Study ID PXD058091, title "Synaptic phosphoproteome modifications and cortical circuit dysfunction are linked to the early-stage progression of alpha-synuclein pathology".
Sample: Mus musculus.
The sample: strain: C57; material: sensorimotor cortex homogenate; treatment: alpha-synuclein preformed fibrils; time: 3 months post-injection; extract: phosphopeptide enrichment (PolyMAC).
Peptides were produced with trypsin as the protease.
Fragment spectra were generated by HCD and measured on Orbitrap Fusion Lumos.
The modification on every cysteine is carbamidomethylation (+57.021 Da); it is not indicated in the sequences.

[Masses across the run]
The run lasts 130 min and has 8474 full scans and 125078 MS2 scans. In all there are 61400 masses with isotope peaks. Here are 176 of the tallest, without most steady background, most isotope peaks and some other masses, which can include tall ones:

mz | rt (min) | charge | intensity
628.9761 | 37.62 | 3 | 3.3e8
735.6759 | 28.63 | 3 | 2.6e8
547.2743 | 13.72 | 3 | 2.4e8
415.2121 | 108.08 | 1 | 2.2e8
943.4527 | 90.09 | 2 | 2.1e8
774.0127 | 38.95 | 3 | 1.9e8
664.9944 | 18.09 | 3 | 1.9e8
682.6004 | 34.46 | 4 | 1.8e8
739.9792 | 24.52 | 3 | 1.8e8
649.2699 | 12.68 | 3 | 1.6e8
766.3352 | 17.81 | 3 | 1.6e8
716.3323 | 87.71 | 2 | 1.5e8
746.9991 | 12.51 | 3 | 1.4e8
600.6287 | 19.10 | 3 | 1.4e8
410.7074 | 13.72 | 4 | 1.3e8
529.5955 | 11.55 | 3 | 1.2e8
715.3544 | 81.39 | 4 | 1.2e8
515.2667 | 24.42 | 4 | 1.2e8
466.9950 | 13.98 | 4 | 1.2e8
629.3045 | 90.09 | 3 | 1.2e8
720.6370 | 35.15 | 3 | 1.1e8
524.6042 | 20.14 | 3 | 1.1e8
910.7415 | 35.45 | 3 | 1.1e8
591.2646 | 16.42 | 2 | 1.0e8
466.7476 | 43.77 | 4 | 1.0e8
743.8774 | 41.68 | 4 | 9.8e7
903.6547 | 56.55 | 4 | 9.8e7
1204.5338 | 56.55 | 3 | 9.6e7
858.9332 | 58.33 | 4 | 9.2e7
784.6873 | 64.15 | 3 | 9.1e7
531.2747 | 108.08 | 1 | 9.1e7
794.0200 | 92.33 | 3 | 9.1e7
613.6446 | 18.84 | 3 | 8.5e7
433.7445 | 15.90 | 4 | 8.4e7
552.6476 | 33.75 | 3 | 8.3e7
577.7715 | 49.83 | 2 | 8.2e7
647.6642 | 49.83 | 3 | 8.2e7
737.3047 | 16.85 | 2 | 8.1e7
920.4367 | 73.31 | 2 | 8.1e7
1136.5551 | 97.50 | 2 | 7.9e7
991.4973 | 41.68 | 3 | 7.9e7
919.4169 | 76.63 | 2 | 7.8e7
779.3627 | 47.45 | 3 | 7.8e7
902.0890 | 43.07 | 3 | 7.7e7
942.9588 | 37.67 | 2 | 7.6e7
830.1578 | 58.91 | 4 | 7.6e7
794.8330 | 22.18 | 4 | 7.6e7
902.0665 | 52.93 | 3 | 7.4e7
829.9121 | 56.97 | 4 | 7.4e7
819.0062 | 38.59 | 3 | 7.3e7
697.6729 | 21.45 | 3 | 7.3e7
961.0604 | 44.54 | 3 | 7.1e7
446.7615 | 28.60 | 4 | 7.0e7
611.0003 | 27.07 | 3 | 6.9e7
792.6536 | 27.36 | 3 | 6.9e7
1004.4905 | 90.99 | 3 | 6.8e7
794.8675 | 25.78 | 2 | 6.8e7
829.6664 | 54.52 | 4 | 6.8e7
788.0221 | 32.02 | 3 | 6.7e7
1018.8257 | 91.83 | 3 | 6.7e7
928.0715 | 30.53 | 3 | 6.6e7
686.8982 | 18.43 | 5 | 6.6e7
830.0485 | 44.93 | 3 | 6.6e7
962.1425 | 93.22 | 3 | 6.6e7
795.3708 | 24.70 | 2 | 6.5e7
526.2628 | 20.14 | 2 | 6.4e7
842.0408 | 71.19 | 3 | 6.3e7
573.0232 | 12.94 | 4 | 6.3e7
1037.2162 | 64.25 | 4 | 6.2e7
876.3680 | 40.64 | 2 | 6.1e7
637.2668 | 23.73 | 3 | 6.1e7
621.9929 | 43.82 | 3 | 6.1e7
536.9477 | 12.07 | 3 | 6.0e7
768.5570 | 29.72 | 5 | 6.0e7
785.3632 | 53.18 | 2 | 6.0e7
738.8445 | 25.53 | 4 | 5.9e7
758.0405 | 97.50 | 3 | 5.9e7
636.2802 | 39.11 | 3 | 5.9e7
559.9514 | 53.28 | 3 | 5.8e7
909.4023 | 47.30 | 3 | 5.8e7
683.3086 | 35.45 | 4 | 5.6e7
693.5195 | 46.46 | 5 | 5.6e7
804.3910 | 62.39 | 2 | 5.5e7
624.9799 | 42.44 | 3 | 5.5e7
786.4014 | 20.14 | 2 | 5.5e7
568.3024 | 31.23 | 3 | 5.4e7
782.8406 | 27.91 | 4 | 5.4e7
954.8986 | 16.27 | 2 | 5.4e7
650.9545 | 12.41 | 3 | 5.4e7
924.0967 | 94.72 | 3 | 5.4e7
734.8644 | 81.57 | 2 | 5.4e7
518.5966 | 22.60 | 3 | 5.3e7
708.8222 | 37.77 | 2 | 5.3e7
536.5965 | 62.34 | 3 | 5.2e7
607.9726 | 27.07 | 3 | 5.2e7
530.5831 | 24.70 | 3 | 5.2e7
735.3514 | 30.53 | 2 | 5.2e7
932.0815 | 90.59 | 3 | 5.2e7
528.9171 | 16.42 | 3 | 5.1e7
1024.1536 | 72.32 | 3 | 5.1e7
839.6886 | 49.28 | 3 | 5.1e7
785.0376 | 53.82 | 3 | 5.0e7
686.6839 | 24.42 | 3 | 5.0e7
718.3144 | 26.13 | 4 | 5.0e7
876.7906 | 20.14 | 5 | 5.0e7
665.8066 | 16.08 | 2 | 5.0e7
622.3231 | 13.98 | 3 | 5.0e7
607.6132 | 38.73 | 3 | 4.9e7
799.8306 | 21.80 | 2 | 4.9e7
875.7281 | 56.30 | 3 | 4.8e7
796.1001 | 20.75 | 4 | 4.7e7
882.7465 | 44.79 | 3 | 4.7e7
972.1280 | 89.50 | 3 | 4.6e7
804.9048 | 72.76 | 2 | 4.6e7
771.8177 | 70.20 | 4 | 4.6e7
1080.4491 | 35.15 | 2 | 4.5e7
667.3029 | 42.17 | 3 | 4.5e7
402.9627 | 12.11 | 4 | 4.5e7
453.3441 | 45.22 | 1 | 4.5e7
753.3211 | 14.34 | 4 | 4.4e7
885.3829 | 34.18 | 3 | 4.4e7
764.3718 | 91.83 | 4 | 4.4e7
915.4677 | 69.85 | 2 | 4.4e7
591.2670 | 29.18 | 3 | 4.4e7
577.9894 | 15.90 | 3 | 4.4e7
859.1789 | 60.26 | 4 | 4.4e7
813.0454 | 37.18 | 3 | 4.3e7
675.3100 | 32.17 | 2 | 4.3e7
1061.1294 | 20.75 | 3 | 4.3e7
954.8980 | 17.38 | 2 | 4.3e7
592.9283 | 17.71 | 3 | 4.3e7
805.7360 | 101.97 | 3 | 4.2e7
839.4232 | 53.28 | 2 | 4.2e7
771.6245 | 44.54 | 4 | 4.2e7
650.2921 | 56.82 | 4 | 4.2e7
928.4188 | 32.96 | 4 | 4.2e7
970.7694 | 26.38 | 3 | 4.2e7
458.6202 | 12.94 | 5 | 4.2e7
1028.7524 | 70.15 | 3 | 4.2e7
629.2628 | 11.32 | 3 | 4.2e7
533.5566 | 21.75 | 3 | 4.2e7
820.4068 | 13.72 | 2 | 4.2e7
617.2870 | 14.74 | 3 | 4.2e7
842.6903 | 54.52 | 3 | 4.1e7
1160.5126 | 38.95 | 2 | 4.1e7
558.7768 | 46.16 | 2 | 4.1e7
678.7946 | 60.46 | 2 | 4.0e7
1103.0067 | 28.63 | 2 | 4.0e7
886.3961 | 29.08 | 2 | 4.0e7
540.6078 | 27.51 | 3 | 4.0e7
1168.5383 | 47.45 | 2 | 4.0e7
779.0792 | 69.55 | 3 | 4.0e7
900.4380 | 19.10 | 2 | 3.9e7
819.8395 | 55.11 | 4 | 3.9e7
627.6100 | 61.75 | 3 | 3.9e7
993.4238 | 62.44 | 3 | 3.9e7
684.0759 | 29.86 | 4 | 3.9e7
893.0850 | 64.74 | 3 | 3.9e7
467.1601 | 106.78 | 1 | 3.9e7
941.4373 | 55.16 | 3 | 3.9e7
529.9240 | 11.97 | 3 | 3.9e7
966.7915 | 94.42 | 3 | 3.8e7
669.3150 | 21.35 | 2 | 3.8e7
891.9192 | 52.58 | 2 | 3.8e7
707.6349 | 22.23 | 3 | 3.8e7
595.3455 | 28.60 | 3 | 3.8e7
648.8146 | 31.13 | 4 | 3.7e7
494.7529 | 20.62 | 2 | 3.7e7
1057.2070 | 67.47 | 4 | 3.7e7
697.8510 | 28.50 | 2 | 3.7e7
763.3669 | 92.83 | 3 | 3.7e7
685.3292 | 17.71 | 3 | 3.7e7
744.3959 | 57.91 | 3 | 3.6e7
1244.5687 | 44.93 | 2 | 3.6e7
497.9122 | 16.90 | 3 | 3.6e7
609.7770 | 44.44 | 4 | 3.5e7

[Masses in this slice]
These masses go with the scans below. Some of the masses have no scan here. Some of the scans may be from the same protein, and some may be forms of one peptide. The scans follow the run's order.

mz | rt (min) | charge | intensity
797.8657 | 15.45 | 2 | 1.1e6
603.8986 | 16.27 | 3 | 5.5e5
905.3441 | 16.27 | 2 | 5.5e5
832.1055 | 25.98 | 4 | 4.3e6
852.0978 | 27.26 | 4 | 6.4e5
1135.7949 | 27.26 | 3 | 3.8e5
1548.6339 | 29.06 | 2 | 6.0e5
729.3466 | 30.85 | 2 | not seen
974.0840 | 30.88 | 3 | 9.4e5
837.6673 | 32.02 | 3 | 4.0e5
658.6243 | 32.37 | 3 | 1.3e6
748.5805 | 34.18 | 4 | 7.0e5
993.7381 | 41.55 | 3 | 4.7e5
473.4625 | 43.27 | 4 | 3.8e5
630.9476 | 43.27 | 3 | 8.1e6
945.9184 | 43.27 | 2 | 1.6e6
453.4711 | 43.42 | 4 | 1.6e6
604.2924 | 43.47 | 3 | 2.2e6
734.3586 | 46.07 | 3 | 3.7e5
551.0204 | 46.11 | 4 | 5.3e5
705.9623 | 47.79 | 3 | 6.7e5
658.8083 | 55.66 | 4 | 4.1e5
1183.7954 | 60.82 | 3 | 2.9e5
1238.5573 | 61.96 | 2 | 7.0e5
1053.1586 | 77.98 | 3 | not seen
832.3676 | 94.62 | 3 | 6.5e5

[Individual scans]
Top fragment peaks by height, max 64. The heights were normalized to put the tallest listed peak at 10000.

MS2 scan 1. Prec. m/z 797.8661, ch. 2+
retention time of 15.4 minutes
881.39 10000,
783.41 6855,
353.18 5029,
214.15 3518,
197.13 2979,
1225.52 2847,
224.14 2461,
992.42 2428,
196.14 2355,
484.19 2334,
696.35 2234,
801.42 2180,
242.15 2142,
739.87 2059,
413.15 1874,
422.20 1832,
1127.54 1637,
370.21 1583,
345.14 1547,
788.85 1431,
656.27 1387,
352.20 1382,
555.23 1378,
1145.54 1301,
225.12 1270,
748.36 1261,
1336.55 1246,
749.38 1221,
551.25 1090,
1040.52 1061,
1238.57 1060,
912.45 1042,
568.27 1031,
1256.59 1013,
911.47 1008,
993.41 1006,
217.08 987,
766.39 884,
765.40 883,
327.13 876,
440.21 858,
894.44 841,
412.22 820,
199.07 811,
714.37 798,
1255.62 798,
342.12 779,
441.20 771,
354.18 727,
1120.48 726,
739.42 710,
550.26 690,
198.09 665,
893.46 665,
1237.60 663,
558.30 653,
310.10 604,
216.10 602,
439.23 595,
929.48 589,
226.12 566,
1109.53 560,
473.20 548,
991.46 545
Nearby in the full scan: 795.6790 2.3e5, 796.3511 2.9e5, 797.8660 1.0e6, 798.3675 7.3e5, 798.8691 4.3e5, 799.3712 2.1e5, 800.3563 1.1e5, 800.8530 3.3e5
Peptide call: QLQSEQPQTAAARS(+79.97)
P(correct): 99%
Fragment matches: y2 at 342.12; y3 at 413.15; y4 at 484.19; y5 at 555.23; y6 at 656.27; y8 at 881.39; y8²⁺ at 441.20; y11 at 1225.52; b2 at 242.15; b3 at 370.21; y6-H3PO4 at 558.30; y8-H3PO4 at 783.41; y9-H3PO4 at 911.47; y9-NH3 at 992.42; y10-H2O at 1120.48; y11-H3PO4 at 1127.54; y12-H3PO4 at 1255.62; y12-NH3 at 1336.55; b2-H2O at 224.14; b2-NH3 at 225.12; b3-H2O at 352.20; b3-NH3 at 353.18; b4-H2O at 439.23; b4-NH3 at 440.21; b5-H2O at 568.27; b13-H2O²⁺ at 696.35; a2 at 214.15; prec-H2O²⁺ at 788.85; internal QS-H2O at 198.09; internal SE-H2O at 199.07; internal QS at 216.10; internal SE at 217.08; internal QP at 226.12; internal QSE-H2O at 327.13; internal QSE at 345.14; internal QPQ at 354.18; internal QSEQ at 473.20

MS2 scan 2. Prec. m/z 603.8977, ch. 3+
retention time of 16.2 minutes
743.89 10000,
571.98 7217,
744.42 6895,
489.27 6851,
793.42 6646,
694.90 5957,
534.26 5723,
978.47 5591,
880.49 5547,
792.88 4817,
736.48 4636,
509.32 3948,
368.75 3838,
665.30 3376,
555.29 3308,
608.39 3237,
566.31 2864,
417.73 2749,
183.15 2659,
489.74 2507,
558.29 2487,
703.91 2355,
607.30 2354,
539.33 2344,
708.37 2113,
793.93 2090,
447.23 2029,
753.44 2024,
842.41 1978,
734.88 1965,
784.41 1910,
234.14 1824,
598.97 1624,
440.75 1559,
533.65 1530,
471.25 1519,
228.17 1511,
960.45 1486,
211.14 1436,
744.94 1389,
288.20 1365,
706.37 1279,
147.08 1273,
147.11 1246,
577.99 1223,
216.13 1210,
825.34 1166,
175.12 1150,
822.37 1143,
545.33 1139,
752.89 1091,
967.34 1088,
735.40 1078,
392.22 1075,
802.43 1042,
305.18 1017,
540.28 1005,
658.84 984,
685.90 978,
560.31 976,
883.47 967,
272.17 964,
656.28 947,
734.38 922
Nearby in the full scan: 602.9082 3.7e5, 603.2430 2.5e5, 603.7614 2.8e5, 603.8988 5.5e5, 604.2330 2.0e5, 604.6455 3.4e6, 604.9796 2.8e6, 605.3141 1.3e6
Peptide call: KDSLDDS(+79.97)GSCMSGSQR
P(correct): 40%
Competing matches: KDS(+79.97)LDDSGSCMSGSQR - 35%; KDSLDDSGS(+79.97)CMSGSQR - 10%
These differ only in where the modification sits.
Fragment matches for the first candidate: y1 at 175.12; y4 at 447.23; y5 at 534.26; y6 at 665.30; y7 at 825.34; b6-H2O at 656.28; b9-H2O at 967.34; a2 at 216.13

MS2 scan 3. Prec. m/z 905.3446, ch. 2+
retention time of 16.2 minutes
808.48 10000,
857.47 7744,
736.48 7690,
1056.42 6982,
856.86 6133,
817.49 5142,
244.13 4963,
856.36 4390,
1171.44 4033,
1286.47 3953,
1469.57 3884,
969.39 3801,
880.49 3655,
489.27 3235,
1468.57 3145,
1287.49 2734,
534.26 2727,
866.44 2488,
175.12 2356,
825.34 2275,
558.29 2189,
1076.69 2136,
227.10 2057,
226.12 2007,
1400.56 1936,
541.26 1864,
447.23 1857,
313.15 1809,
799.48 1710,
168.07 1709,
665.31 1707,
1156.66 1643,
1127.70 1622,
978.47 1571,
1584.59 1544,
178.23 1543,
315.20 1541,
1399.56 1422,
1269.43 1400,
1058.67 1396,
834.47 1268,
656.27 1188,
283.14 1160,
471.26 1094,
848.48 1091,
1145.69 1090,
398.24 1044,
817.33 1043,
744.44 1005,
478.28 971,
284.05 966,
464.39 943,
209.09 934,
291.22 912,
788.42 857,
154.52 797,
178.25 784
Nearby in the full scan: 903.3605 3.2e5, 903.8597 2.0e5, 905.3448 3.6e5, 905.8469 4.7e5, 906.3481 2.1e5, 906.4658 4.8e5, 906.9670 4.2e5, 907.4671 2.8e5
Peptide call: KDS(+79.97)LDDSGSCMSGSQR
P(correct): 98%
Fragment matches: y1 at 175.12; y4 at 447.23; y5 at 534.26; y6 at 665.31; y7 at 825.34; y9 at 969.39; y10 at 1056.42; y11 at 1171.44; y12 at 1286.47; y13 at 1399.56; b2 at 244.13; y12-NH3 at 1269.43; y14-H3PO4 at 1468.57; b2-H2O at 226.12; b2-NH3 at 227.10; b3-H3PO4 at 313.15; b5-H3PO4 at 541.26; prec-H3PO4²⁺ at 856.36; prec-H3PO4²⁺ M+1 at 856.86; y13 M+1 at 1400.56; y14-H3PO4 M+1 at 1469.57

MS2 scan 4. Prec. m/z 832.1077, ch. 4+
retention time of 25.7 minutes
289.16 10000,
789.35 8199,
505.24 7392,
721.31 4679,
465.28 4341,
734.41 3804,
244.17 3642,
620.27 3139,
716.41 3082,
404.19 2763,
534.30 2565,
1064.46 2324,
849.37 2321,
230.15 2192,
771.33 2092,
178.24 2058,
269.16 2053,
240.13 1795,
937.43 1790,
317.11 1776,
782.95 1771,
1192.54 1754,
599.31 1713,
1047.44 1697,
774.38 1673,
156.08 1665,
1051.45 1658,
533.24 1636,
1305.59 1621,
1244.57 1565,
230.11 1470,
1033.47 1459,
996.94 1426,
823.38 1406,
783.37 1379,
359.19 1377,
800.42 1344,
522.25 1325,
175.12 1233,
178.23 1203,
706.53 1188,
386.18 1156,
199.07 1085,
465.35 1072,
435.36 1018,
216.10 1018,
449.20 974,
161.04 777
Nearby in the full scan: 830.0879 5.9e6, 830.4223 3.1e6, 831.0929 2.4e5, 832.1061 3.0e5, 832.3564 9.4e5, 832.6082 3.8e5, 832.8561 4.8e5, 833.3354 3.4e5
Peptide call: TKEYVSNDATQS(+79.97)DDEEKLQSQQTDTDGGR
P(correct): 50%
Competing matches: TKEYVSNDAT(+79.97)QSDDEEKLQSQQTDTDGGR - 35%; TKEYVS(+79.97)NDATQSDDEEKLQSQQTDTDGGR - 15%
These differ only in where the modification sits.
Fragment matches for the first candidate: y1 at 175.12; y3 at 289.16; y4 at 404.19; y5 at 505.24; y6 at 620.27; y7 at 721.31; y8 at 849.37; y10 at 1064.46; y11 at 1192.54; y12 at 1305.59; b2 at 230.15; b3 at 359.19; b4 at 522.25; b8 at 937.43; y4-H2O at 386.18; y10-NH3 at 1047.44; internal QS at 216.10; internal TQ at 230.11; internal SND at 317.11

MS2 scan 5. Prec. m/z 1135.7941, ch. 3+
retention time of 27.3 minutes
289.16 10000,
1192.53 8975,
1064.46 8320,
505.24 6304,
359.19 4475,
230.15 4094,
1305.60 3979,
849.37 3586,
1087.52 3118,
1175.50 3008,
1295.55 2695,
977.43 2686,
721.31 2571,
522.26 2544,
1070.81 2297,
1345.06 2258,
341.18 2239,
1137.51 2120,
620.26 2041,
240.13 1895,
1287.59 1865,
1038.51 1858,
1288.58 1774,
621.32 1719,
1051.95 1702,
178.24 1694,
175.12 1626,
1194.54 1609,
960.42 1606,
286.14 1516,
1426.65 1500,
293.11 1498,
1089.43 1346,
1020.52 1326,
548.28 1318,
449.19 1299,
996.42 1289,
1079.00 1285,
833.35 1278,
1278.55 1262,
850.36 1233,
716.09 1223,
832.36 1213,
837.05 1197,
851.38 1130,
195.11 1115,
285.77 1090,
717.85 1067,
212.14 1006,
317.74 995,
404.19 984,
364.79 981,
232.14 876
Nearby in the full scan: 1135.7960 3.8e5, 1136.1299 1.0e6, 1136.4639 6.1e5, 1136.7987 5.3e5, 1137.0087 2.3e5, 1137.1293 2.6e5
Peptide call: TKEYVS(+79.97)NDATQS(+79.97)DDEEKLQSQQTDTDGGR
P(correct): 45%
Competing matches: TKEYVS(+79.97)NDAT(+79.97)QSDDEEKLQSQQTDTDGGR - 30%; TKEYVSNDAT(+79.97)QS(+79.97)DDEEKLQSQQTDTDGGR - 25%
These differ only in where the modification sits.
Fragment matches for the first candidate: y1 at 175.12; y2 at 232.14; y3 at 289.16; y5 at 505.24; y6 at 620.26; y7 at 721.31; y8 at 849.37; y9 at 977.43; y10 at 1064.46; y11 at 1192.53; y12 at 1305.60; b2 at 230.15; b3 at 359.19; b4 at 522.26; b5 at 621.32; y11-NH3 at 1175.50; y12-H2O at 1287.59; y12-NH3 at 1288.58; b2-H2O at 212.14; b3-H2O at 341.18; internal EY at 293.11

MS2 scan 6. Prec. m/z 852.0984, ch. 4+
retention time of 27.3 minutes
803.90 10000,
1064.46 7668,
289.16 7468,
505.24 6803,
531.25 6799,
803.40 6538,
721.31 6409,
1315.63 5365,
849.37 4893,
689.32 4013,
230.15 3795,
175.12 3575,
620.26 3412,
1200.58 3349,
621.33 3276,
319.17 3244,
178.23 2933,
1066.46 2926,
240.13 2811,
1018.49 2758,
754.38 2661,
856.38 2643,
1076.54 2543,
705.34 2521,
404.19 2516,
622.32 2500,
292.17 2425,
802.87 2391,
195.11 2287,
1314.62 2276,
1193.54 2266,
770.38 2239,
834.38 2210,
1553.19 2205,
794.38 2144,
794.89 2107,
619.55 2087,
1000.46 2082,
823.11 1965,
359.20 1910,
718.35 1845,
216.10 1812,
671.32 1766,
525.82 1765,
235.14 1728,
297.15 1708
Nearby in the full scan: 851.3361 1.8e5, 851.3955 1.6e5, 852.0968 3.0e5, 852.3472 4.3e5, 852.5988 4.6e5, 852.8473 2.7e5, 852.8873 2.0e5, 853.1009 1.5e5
Peptide call: TKEYVS(+79.97)NDATQS(+79.97)DDEEKLQSQQTDTDGGR
P(correct): 35%
Competing matches: TKEYVS(+79.97)NDAT(+79.97)QSDDEEKLQSQQTDTDGGR - 25%; TKEYVSNDAT(+79.97)QS(+79.97)DDEEKLQSQQTDTDGGR - 20%
These differ only in where the modification sits.
Fragment matches for the first candidate: y1 at 175.12; y3 at 289.16; y4 at 404.19; y5 at 505.24; y6 at 620.26; y7 at 721.31; y8 at 849.37; y10 at 1064.46; b2 at 230.15; b5 at 621.33

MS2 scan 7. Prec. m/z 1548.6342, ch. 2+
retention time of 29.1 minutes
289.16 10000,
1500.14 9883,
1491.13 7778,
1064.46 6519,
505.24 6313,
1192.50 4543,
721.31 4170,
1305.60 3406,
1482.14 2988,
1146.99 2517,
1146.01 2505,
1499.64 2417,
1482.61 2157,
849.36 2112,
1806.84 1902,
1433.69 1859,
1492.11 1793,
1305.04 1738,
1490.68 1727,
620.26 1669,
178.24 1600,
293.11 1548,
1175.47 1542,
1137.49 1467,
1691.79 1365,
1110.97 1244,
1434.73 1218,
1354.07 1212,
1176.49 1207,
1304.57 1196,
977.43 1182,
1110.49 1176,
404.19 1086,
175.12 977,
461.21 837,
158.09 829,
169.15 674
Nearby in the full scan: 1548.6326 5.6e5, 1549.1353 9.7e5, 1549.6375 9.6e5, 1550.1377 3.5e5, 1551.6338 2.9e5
Peptide call: EYVSNDAT(+79.97)QSDDEEKLQSQQTDTDGGR
P(correct): 50%
Competing matches: EYVSNDATQS(+79.97)DDEEKLQSQQTDTDGGR - 45%
These differ only in where the modification sits.
Fragment matches for the first candidate: y1 at 175.12; y3 at 289.16; y4 at 404.19; y5 at 505.24; y6 at 620.26; y7 at 721.31; y8 at 849.36; y9 at 977.43; y10 at 1064.46; y12 at 1305.60; y13 at 1433.69; y15 at 1691.79; b2 at 293.11; y1-NH3 at 158.09; y20-H3PO4²⁺ at 1110.49; y21-H3PO4²⁺ at 1146.01; b4-H2O at 461.21; prec-H3PO4²⁺ at 1499.64

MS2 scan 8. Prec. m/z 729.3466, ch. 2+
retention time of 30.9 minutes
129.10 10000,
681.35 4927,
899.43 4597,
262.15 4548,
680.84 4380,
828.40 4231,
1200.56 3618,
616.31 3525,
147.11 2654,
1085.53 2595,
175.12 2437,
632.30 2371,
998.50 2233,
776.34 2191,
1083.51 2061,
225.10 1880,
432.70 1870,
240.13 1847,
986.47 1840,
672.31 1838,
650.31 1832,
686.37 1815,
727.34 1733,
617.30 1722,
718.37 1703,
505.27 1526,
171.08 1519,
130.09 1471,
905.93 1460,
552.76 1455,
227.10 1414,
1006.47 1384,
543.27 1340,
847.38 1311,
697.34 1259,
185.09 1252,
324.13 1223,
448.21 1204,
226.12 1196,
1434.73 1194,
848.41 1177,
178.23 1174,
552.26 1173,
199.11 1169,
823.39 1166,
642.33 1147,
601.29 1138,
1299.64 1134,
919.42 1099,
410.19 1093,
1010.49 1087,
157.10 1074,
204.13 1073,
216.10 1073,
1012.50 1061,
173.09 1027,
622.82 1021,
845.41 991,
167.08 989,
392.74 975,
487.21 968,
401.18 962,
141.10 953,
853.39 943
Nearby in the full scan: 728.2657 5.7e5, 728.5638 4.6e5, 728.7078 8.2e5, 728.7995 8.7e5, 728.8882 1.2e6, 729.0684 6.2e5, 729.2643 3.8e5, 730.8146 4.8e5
Peptide call: SAVDSVAGEHSVSGR
P(correct): 90%
Fragment matches: y1 at 175.12; y5 at 505.27; y6 at 642.33; y8 at 828.40; y9 at 899.43; y10 at 998.50; y11 at 1085.53; y11²⁺ at 543.27; y12 at 1200.56; y13 at 1299.64; y13²⁺ at 650.31; b3-H2O at 240.13; internal GEH at 324.13

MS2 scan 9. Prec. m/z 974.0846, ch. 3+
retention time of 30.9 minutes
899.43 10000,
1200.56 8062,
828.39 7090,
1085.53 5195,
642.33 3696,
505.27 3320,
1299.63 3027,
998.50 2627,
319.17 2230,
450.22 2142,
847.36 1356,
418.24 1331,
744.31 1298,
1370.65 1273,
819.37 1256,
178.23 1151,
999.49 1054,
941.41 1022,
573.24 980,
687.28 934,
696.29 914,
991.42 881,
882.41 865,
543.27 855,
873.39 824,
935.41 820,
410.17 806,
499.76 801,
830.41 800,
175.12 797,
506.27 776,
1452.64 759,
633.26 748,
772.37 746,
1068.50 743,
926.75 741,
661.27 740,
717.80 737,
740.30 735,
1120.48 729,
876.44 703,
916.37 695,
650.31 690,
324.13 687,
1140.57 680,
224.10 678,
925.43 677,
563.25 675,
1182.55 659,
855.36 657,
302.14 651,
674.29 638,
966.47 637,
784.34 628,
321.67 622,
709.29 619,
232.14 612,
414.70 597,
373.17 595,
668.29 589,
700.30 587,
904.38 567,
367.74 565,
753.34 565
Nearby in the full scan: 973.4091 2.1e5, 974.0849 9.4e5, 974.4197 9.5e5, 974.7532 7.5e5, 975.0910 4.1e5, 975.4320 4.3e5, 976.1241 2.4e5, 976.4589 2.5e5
Against scan 8, this peptide measures about 1462.55 Da heavier. Shared peaks include scan 8's y8, y9, y10, y11, y11²⁺, y12, y13 and y13²⁺.
Peptide call: TS(+79.97)PADHGGSVGSESGGSAVDSVAGEHSVSGR
P(correct): 50%
Competing matches: TSPADHGGS(+79.97)VGSESGGSAVDSVAGEHSVSGR - 10%; TSPADHGGSVGS(+79.97)ESGGSAVDSVAGEHSVSGR - 10%; TSPADHGGSVGSES(+79.97)GGSAVDSVAGEHSVSGR - 10%
These differ only in where the modification sits.
Fragment matches for the first candidate: y1 at 175.12; y2 at 232.14; y3 at 319.17; y4 at 418.24; y5 at 505.27; y6 at 642.33; y6²⁺ at 321.67; y8 at 828.39; y8²⁺ at 414.70; y9 at 899.43; y9²⁺ at 450.22; y10 at 998.50; y10²⁺ at 499.76; y11 at 1085.53; y11²⁺ at 543.27; y12 at 1200.56; y13 at 1299.63; y13²⁺ at 650.31; y14 at 1370.65; y9-NH3 at 882.41; y11-NH3 at 1068.50; y12-H2O at 1182.55; prec-H3PO4³⁺ at 941.41; internal ADH at 324.13; internal VGSE at 373.17

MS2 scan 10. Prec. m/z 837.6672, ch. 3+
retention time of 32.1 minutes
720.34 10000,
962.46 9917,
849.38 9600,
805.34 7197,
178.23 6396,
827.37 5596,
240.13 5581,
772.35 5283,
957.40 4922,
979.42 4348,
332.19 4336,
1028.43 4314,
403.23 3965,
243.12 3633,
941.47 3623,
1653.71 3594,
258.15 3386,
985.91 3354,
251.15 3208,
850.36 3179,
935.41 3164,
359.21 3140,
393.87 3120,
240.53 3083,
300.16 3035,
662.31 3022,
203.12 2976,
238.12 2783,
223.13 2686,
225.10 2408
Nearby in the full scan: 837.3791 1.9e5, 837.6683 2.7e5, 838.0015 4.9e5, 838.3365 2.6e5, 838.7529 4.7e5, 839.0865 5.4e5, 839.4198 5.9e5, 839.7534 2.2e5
Peptide call: KMVSSEGS(+79.97)TES(+79.97)EHLEGMEAGQK
P(correct): 30%
Competing matches: KMVSSEGST(+79.97)ES(+79.97)EHLEGMEAGQK - 20%; KMVSSEGS(+79.97)T(+79.97)ESEHLEGMEAGQK - 15%; KMVSS(+79.97)EGSTES(+79.97)EHLEGMEAGQK - 5%
These differ only in where the modification sits.
Fragment matches for the first candidate: y3 at 332.19; y4 at 403.23; y7 at 720.34; y8 at 849.38; y9 at 962.46; b3 at 359.21; b6 at 662.31; y2-NH3 at 258.15; b2-NH3 at 243.12; internal LEG at 300.16

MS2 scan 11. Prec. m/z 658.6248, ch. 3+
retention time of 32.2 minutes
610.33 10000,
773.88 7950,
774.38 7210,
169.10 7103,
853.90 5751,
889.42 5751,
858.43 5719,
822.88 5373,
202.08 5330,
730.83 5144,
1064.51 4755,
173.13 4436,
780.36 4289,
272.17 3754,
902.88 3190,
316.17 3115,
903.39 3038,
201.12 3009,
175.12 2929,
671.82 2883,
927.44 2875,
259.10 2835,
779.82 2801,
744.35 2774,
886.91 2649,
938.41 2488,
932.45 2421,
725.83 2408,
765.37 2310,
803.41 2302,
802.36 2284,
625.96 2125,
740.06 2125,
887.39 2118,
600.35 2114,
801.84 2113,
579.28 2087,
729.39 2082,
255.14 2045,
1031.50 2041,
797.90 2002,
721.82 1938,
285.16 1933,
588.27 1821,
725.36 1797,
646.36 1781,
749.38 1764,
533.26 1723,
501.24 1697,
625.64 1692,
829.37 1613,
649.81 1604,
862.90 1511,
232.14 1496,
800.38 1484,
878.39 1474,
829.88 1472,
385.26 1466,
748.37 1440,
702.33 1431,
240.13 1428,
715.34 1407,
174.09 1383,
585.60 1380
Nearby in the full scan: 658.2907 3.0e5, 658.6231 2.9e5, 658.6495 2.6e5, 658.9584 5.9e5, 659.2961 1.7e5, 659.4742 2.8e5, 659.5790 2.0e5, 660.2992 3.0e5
Peptide call: PAFVGS(+79.97)HDHSEESQLPR via the M+1 peak
P(correct): 90%
Fragment matches: y1 at 175.12; y2 at 272.17; y3 at 385.26; y5 at 600.35; y6 at 729.39; y7 at 858.43; y13²⁺ at 779.82; y14²⁺ at 829.37; y15²⁺ at 902.88; y16²⁺ at 938.41; b2 at 169.10; b3 at 316.17; y2-NH3 at 255.14; y8-H2O at 927.44; y9-H2O at 1064.51; y9-NH3²⁺ at 533.26; y13-H3PO4²⁺ at 730.83; y14-H3PO4²⁺ at 780.36; y15-H3PO4²⁺ at 853.90; y16-H3PO4²⁺ at 889.42; b15-H3PO4²⁺ at 802.36; prec-H3PO4³⁺ at 625.64

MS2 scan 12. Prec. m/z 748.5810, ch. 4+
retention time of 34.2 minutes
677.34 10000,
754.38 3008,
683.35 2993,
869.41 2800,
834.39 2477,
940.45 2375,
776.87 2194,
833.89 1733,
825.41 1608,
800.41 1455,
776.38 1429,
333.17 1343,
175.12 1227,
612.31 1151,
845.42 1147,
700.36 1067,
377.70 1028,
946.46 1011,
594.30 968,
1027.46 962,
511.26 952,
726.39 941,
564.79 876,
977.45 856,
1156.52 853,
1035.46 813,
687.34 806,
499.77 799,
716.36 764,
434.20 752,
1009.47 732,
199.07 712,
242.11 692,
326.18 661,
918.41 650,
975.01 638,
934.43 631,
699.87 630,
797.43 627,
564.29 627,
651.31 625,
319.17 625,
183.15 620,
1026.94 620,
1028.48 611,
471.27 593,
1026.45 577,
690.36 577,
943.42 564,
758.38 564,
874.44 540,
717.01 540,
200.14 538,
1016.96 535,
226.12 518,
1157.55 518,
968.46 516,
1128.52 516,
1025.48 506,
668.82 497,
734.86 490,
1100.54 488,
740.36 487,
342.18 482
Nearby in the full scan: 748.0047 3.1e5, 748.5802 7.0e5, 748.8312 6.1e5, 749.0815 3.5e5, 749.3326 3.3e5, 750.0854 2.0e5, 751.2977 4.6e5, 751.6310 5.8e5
Peptide call: RGPAETAAADSEADT(+79.97)DPEEERIEAGPAR
P(correct): 99%
Fragment matches: y1 at 175.12; y5 at 471.27; y9²⁺ at 499.77; y10²⁺ at 564.29; y12²⁺ at 677.34; y13²⁺ at 734.86; y16²⁺ at 918.41; b5 at 511.26; b6 at 612.31; b7 at 683.35; b7²⁺ at 342.18; b8 at 754.38; b8²⁺ at 377.70; b9 at 825.41; b10 at 940.45; b11 at 1027.46; b12 at 1156.52; y12-NH3²⁺ at 668.82; y14-H3PO4²⁺ at 776.38; y15-H3PO4²⁺ at 833.89; y16-H3PO4²⁺ at 869.41; y18-H3PO4²⁺ at 977.45; b6-H2O at 594.30; b7-H2O²⁺ at 333.17; b11-H2O at 1009.47; a8 at 726.39; a9 at 797.43; internal GPA at 226.12; y10²⁺ M+1 at 564.79; y14-H3PO4²⁺ M+1 at 776.87; y15-H3PO4²⁺ M+1 at 834.39

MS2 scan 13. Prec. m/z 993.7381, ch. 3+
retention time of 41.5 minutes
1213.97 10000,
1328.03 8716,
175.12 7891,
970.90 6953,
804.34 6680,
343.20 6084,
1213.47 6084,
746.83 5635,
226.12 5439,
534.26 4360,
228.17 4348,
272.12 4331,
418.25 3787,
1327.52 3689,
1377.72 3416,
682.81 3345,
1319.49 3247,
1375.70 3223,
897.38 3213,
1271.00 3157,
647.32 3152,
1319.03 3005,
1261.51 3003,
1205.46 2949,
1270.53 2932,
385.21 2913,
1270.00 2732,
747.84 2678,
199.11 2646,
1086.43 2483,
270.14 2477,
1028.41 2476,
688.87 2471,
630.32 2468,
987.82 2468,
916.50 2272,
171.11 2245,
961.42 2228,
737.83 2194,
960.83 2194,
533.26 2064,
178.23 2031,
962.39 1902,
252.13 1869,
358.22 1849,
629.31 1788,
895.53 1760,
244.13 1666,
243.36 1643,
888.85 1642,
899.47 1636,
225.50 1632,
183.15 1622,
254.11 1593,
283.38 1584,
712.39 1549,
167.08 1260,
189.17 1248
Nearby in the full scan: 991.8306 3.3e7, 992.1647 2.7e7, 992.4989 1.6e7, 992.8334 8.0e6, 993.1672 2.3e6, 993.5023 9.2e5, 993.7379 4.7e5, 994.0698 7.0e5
Peptide call: VKDIGS(+79.97)EN(+0.98)DFADDEHSTFEDNDSRR
P(correct): 90%
Fragment matches: y1 at 175.12; y3 at 418.25; y5 at 647.32; y12²⁺ at 746.83; y13²⁺ at 804.34; y15²⁺ at 897.38; y16²⁺ at 970.90; y17²⁺ at 1028.41; b2 at 228.17; b3 at 343.20; y5-H2O at 629.31; y12-H2O²⁺ at 737.83; y15-NH3²⁺ at 888.85; y16-NH3²⁺ at 962.39; y21-H3PO4²⁺ at 1213.47; y22-H3PO4²⁺ at 1270.00; y23-H3PO4²⁺ at 1327.52; y21-H3PO4²⁺ M+1 at 1213.97; y23-H3PO4²⁺ M+1 at 1328.03

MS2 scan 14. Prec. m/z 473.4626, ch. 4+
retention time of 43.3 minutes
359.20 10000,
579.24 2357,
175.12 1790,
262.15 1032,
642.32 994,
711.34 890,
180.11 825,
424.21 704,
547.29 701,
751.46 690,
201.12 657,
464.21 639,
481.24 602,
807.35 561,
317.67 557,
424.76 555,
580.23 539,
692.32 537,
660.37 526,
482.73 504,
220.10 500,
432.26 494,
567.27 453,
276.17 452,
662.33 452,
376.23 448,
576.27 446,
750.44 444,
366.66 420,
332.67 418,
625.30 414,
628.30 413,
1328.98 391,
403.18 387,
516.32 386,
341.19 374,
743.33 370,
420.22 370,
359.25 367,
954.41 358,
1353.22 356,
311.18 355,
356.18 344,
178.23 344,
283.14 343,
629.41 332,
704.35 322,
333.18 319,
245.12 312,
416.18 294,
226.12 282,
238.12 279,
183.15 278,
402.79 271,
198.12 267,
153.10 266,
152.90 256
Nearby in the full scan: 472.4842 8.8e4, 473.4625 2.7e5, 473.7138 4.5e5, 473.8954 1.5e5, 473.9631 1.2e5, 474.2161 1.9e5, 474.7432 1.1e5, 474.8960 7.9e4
Peptide call: DGKYDLDFKS(+79.97)PADPSR
P(correct): 99%
Fragment matches: y1 at 175.12; y2 at 262.15; y3 at 359.20; y3²⁺ at 180.11; y6 at 642.32; b4 at 464.21; b5 at 579.24; b6 at 692.32; b7 at 807.35; b8 at 954.41; y2-NH3 at 245.12; y3-H2O at 341.19; y6-NH3 at 625.30; y7-H3PO4 at 711.34; y7-H3PO4²⁺ at 356.18; y8-H3PO4²⁺ at 420.22; b3-H2O at 283.14; b10-H3PO4²⁺ at 576.27; internal FK at 276.17

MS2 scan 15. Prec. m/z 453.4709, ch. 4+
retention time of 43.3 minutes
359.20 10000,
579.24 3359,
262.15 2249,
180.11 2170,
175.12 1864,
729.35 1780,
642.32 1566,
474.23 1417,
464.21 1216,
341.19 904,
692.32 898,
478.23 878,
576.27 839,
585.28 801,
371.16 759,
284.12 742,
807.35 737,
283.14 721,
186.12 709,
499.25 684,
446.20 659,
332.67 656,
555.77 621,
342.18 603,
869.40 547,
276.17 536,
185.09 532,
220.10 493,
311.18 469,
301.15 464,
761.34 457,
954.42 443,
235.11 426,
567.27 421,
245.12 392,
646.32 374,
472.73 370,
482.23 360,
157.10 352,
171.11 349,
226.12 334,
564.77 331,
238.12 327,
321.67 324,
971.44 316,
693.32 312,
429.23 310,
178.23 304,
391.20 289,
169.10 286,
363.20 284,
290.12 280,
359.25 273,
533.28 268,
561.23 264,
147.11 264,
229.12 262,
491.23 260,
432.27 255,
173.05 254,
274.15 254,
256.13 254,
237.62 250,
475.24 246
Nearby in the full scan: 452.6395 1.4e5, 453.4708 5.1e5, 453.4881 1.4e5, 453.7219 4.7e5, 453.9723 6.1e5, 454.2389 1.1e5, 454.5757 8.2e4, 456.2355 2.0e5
Relative to scan 14, this peptide measures about 79.97 Da lighter. The peaks in common include scan 14's b6, b7, b8, y1, y2, y3, y3²⁺ and y6.
Peptide call: DGKYDLDFKSPADPSR
P(correct): 99%
Fragment matches: y1 at 175.12; y2 at 262.15; y3 at 359.20; y3²⁺ at 180.11; y4 at 474.23; y4²⁺ at 237.62; y6 at 642.32; y6²⁺ at 321.67; y7 at 729.35; y8²⁺ at 429.23; b2 at 173.05; b3 at 301.15; b4 at 464.21; b5 at 579.24; b5²⁺ at 290.12; b6 at 692.32; b7 at 807.35; b8 at 954.42; b10²⁺ at 585.28; y2-NH3 at 245.12; y3-H2O at 341.19; y3-NH3 at 342.18; b3-H2O at 283.14; b3-NH3 at 284.12; b4-H2O at 446.20; b5-H2O at 561.23; b10-H2O²⁺ at 576.27; internal SP-CO at 157.10; internal PA at 169.10; internal SP at 185.09; internal GK at 186.12; internal DL at 229.12; internal SPA-H2O at 238.12; internal SPA at 256.13; internal FK at 276.17; internal FKS at 363.20; internal SPAD at 371.16; internal DFK at 391.20; internal DFKS at 478.23

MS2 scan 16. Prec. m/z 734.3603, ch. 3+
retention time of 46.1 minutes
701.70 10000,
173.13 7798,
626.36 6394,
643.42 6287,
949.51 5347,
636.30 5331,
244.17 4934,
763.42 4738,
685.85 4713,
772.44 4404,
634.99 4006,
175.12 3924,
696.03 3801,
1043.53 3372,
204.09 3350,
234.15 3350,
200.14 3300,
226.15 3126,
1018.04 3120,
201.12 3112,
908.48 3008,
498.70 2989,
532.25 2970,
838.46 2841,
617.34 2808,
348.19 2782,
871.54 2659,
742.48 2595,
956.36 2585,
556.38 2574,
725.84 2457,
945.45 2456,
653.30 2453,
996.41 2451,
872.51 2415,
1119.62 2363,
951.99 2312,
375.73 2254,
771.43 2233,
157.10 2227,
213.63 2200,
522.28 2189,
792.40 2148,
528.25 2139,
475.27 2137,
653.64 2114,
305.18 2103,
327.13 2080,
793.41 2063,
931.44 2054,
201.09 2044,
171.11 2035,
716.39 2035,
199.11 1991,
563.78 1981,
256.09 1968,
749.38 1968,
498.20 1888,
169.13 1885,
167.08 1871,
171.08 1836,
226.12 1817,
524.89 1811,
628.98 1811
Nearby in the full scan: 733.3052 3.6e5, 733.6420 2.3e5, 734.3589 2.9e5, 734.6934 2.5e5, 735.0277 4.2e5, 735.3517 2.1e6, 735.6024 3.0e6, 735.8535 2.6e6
Peptide call: SLS(+79.97)DEDLKNAVSVHHALASK
P(correct): 85%
Fragment matches: y2 at 234.15; y3 at 305.18; y6 at 626.36; y7 at 763.42; y9 at 949.51; y9²⁺ at 475.27; y11 at 1119.62; y12²⁺ at 617.34; b2 at 201.12; y17-H2O²⁺ at 908.48; y18-H3PO4²⁺ at 951.99; b10-H3PO4²⁺ at 528.25; a2 at 173.13; prec-H3PO4³⁺ at 701.70

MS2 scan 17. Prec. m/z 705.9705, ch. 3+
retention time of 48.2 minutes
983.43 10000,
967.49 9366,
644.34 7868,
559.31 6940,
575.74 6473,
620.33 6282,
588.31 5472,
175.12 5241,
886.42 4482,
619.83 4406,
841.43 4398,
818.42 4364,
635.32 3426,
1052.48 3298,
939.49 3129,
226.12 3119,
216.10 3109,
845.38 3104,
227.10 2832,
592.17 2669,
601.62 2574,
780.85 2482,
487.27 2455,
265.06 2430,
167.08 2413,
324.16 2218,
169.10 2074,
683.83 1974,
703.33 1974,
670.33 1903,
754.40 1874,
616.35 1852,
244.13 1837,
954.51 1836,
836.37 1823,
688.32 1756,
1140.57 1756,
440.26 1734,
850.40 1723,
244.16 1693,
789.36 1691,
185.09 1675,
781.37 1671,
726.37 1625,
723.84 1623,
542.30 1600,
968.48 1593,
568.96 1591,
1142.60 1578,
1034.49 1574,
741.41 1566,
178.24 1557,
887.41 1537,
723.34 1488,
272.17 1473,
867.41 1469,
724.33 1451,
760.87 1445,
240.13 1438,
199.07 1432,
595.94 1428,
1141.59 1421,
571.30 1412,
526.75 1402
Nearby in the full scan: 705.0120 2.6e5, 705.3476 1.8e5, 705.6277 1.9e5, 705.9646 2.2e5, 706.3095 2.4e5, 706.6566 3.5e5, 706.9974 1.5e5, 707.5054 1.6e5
Peptide call: TNS(+79.97)PSIS(+79.97)PSMLSNAEHKR
P(correct): 95%
Fragment matches: y1 at 175.12; y3 at 440.26; y6 at 754.40; y7 at 841.43; y8 at 954.51; y11²⁺ at 635.32; y15²⁺ at 867.41; b2 at 216.10; y13-H3PO4²⁺ at 726.37; y15-H3PO4²⁺ at 818.42; b2-NH3 at 199.07

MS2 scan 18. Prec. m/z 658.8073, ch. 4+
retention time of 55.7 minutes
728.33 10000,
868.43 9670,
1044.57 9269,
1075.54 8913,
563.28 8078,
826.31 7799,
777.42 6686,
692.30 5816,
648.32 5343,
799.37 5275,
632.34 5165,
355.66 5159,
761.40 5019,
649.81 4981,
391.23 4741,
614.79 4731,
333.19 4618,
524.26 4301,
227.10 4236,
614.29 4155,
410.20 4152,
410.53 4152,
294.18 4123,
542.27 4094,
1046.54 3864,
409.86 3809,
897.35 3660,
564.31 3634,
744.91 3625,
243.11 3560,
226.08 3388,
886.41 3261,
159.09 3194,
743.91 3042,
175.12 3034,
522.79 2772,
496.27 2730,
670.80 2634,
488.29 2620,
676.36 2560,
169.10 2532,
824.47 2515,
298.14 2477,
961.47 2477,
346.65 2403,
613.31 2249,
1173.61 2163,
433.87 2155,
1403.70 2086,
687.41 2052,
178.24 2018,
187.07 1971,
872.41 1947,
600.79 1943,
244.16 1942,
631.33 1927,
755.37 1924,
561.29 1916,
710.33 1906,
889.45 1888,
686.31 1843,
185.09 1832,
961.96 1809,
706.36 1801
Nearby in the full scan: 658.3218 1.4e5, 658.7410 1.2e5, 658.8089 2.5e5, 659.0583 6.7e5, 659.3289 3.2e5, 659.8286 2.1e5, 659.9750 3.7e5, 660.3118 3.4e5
Peptide call: RQSS(+79.97)TADAPEAQHEPGITITEWK
P(correct): 45%
Competing matches: RQS(+79.97)STADAPEAQHEPGITITEWK - 40%; RQSST(+79.97)ADAPEAQHEPGITITEWK - 15%
These differ only in where the modification sits.
Fragment matches for the first candidate: y2 at 333.19; y4 at 563.28; y5 at 676.36; y6 at 777.42; y9 at 1044.57; y9²⁺ at 522.79; y10 at 1173.61; y13²⁺ at 755.37; y15²⁺ at 868.43; y17²⁺ at 961.47; b7 at 826.31; b8 at 897.35; b5-H3PO4 at 542.27; b6-H3PO4 at 613.31; b7-H3PO4 at 728.33; b8-H3PO4 at 799.37; internal APE at 298.14; internal PEAQHE at 692.30; imm. W at 159.09

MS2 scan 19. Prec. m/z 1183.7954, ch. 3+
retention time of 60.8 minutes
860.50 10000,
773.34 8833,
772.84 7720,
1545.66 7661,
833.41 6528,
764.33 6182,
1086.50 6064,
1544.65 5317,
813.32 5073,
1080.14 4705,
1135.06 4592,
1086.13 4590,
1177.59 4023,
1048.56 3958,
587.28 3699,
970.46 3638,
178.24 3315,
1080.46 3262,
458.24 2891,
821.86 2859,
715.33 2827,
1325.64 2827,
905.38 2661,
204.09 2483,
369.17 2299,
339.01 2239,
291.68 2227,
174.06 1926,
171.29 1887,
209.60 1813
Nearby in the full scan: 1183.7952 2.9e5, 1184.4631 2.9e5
Peptide call: SVRDEVFHTDQDDPS(+79.97)S(+79.97)S(+79.97)DDEGMPYTRPVK
P(correct): 85%
Fragment matches: y7 at 860.50; y9 at 1048.56; y10 at 1177.59; b4 at 458.24; b5 at 587.28; b7 at 833.41; b8 at 970.46; b12²⁺ at 715.33; b13 at 1544.65; b13²⁺ at 772.84; b13-NH3²⁺ at 764.33; b13²⁺ M+1 at 773.34; b13 M+1 at 1545.66

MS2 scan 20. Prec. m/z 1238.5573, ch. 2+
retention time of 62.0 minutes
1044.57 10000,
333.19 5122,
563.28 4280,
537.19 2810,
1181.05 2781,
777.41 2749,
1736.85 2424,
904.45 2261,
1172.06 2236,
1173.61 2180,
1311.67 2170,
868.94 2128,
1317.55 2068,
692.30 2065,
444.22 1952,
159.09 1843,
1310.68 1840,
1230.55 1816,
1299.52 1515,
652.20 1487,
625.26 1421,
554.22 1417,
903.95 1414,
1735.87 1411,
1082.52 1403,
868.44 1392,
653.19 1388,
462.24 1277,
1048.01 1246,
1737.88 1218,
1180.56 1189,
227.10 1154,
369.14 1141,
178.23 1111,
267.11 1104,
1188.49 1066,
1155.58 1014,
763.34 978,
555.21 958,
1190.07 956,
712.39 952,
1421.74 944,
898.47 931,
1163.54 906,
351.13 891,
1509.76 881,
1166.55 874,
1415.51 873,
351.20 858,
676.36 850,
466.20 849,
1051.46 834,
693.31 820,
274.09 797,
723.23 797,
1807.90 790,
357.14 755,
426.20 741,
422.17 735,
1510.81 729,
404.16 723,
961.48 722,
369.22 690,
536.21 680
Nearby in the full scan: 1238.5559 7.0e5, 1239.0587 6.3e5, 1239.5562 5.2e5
Peptide call: QS(+79.97)STADAPEAQHEPGITITEWK
P(correct): 40%
Competing matches: QSS(+79.97)TADAPEAQHEPGITITEWK - 35%; QSST(+79.97)ADAPEAQHEPGITITEWK - 25%
These differ only in where the modification sits.
Fragment matches for the first candidate: y2 at 333.19; y3 at 462.24; y4 at 563.28; y5 at 676.36; y6 at 777.41; y9 at 1044.57; y10 at 1173.61; y11 at 1310.68; y13 at 1509.76; y15 at 1735.87; y15²⁺ at 868.44; y16²⁺ at 903.95; y17²⁺ at 961.48; y3-H2O at 444.22; y20-NH3²⁺ at 1082.52; b6-H2O at 652.20; b6-NH3 at 653.19; b7-H2O at 723.23; b13-NH3 at 1415.51; internal PE at 227.10; internal HE at 267.11; internal PGIT at 369.22; internal EAQH at 466.20; internal PEAQHE at 692.30; imm. W at 159.09; y15²⁺ M+1 at 868.94; y16²⁺ M+1 at 904.45

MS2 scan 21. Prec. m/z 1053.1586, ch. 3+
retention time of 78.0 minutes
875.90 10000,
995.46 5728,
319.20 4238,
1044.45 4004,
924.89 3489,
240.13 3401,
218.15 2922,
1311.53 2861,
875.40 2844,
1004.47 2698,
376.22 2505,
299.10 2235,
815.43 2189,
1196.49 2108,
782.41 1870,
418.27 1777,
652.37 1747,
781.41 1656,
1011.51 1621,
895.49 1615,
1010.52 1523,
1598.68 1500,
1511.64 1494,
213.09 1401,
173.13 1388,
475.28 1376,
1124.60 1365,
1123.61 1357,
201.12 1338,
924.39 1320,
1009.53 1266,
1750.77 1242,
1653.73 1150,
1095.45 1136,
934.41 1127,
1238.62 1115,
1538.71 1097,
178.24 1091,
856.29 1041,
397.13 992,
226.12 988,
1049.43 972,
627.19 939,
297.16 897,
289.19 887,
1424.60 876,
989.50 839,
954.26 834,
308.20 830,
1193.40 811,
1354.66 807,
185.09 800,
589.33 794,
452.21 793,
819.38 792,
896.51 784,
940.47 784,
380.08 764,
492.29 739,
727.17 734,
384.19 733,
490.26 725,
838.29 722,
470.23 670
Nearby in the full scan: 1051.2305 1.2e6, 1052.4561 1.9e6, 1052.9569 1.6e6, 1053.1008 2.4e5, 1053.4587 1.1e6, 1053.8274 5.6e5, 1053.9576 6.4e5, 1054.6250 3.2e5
Peptide call: TVPSPPIS(+79.97)PQALVEGENDEQSSPDQVSAAK
P(correct): 30%
Competing matches: TVPS(+79.97)PPISPQALVEGENDEQSSPDQVSAAK - 25%; TVPSPPISPQALVEGENDEQSS(+79.97)PDQVSAAK - 5%
These differ only in where the modification sits.
Fragment matches for the first candidate: y2 at 218.15; y3 at 289.19; y4 at 376.22; y5 at 475.28; y8 at 815.43; y10 at 989.50; b2 at 201.12; a2 at 173.13

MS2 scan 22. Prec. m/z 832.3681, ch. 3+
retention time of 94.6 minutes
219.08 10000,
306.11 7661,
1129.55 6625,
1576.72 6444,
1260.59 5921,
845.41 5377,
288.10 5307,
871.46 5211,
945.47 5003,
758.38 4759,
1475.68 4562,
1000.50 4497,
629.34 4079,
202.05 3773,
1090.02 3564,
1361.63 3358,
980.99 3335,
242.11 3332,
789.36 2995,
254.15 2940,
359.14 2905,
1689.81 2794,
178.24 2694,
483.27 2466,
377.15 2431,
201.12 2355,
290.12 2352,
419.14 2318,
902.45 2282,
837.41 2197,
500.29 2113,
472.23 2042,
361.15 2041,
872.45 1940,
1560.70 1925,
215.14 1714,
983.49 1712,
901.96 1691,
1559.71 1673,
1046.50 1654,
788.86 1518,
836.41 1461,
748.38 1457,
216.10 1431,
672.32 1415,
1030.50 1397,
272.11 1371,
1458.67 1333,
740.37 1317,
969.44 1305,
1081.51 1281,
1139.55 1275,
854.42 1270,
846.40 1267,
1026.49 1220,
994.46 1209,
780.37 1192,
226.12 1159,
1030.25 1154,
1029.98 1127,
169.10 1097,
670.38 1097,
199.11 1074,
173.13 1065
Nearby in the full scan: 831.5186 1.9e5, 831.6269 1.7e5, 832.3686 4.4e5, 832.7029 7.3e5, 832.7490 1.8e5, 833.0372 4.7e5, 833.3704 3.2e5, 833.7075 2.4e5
Peptide call: AM(+15.99)SMASILTNTMEELEES(+79.97)RQK
P(correct): 99%
Fragment matches: y7 at 969.44; y16²⁺ at 994.46; y17²⁺ at 1029.98; b2 at 219.08; b3 at 306.11; y4-H3PO4 at 500.29; y5-H3PO4 at 629.34; y6-H3PO4 at 758.38; y7-H3PO4 at 871.46; y8-H3PO4 at 1000.50; y9-H3PO4 at 1129.55; y10-H3PO4 at 1260.59; y11-H3PO4 at 1361.63; y12-H3PO4 at 1475.68; y13-H3PO4 at 1576.72; y13-H3PO4²⁺ at 788.86; y14-H3PO4 at 1689.81; y14-H3PO4²⁺ at 845.41; y15-H3PO4²⁺ at 901.96; y16-H3PO4²⁺ at 945.47; y17-H3PO4²⁺ at 980.99; y18-H3PO4²⁺ at 1046.50; y19-H3PO4²⁺ at 1090.02; b3-CH4SO at 242.11; b3-H2O at 288.10; b4-H2O at 419.14; internal SI-CO at 173.13; internal SI at 201.12; internal LT at 215.14; internal TN at 216.10; internal SMA-H2O at 272.11; internal SMA at 290.12; internal SMAS at 377.15

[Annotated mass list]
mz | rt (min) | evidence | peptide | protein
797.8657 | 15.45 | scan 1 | QLQSEQPQTAAARS(+79.97) | Atp6v1h
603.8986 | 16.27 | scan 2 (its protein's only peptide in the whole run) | KDSLDDS(+79.97)GSCMSGSQR (site uncertain) | Adra1b (rests on one peptide)
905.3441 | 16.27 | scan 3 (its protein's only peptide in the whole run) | KDS(+79.97)LDDSGSCMSGSQR | Adra1b (rests on one peptide)
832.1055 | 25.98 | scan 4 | TKEYVSNDATQS(+79.97)DDEEKLQSQQTDTDGGR (site uncertain) | Wdr44
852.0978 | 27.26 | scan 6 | TKEYVS(+79.97)NDATQS(+79.97)DDEEKLQSQQTDTDGGR (only a guess) | Wdr44, if the peptide is right
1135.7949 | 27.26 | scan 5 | TKEYVS(+79.97)NDATQS(+79.97)DDEEKLQSQQTDTDGGR (site uncertain) | Wdr44
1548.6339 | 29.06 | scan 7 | EYVSNDAT(+79.97)QSDDEEKLQSQQTDTDGGR (site uncertain) | Wdr44
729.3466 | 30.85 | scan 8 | SAVDSVAGEHSVSGR | Ubr4
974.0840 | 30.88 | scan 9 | TS(+79.97)PADHGGSVGSESGGSAVDSVAGEHSVSGR (uncertain) | Ubr4, if the peptide is right
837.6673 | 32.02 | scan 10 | KMVSSEGS(+79.97)TES(+79.97)EHLEGMEAGQK (only a guess) | Ppfia2, if the peptide is right
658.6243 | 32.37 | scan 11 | PAFVGS(+79.97)HDHSEESQLPR via the M+1 peak | -
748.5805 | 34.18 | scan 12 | RGPAETAAADSEADT(+79.97)DPEEERIEAGPAR | Fbxo31
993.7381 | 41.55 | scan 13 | VKDIGS(+79.97)EN(+0.98)DFADDEHSTFEDNDSRR | Scn2a
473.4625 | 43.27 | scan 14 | DGKYDLDFKS(+79.97)PADPSR | Eno2
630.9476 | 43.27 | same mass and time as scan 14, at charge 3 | DGKYDLDFKS(+79.97)PADPSR | Eno2
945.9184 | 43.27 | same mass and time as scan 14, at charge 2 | DGKYDLDFKS(+79.97)PADPSR | Eno2
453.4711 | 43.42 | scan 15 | DGKYDLDFKSPADPSR | Eno2
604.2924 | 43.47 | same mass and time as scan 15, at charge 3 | DGKYDLDFKSPADPSR | Eno2
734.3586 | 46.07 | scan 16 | SLS(+79.97)DEDLKNAVSVHHALASK | Psd3
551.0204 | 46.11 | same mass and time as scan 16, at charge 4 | SLS(+79.97)DEDLKNAVSVHHALASK | Psd3
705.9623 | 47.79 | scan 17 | TNS(+79.97)PSIS(+79.97)PSMLSNAEHKR | Atxn2
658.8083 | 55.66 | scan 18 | RQSS(+79.97)TADAPEAQHEPGITITEWK (site uncertain) | Phkb
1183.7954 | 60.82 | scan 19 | SVRDEVFHTDQDDPS(+79.97)S(+79.97)S(+79.97)DDEGMPYTRPVK | Wdr44
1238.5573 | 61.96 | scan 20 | QS(+79.97)STADAPEAQHEPGITITEWK (site uncertain) | Phkb
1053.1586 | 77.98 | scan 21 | TVPSPPIS(+79.97)PQALVEGENDEQSSPDQVSAAK (only a guess) | Ubr4, if the peptide is right
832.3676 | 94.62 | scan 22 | AM(+15.99)SMASILTNTMEELEES(+79.97)RQK | Scn2a

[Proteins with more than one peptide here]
- Scans 4, 5, 7 and 19: 3 peptides of WD repeat-containing protein 44 (Wdr44, Q6NVE8). These scans cover residues 394-422 and 458-486 of its 915 residues. Scan 6 may belong here too.
- Scans 13 and 22: 2 peptides of Sodium channel protein type 2 subunit alpha (Scn2a, B1AWN6). These scans cover residues 584-608 and 705-725 of its 2006 residues.
- Scans 18 and 20: 2 peptides of Phosphorylase b kinase regulatory subunit beta (Phkb, Q7TSH2). These scans cover residues 690-712 of its 1085 residues.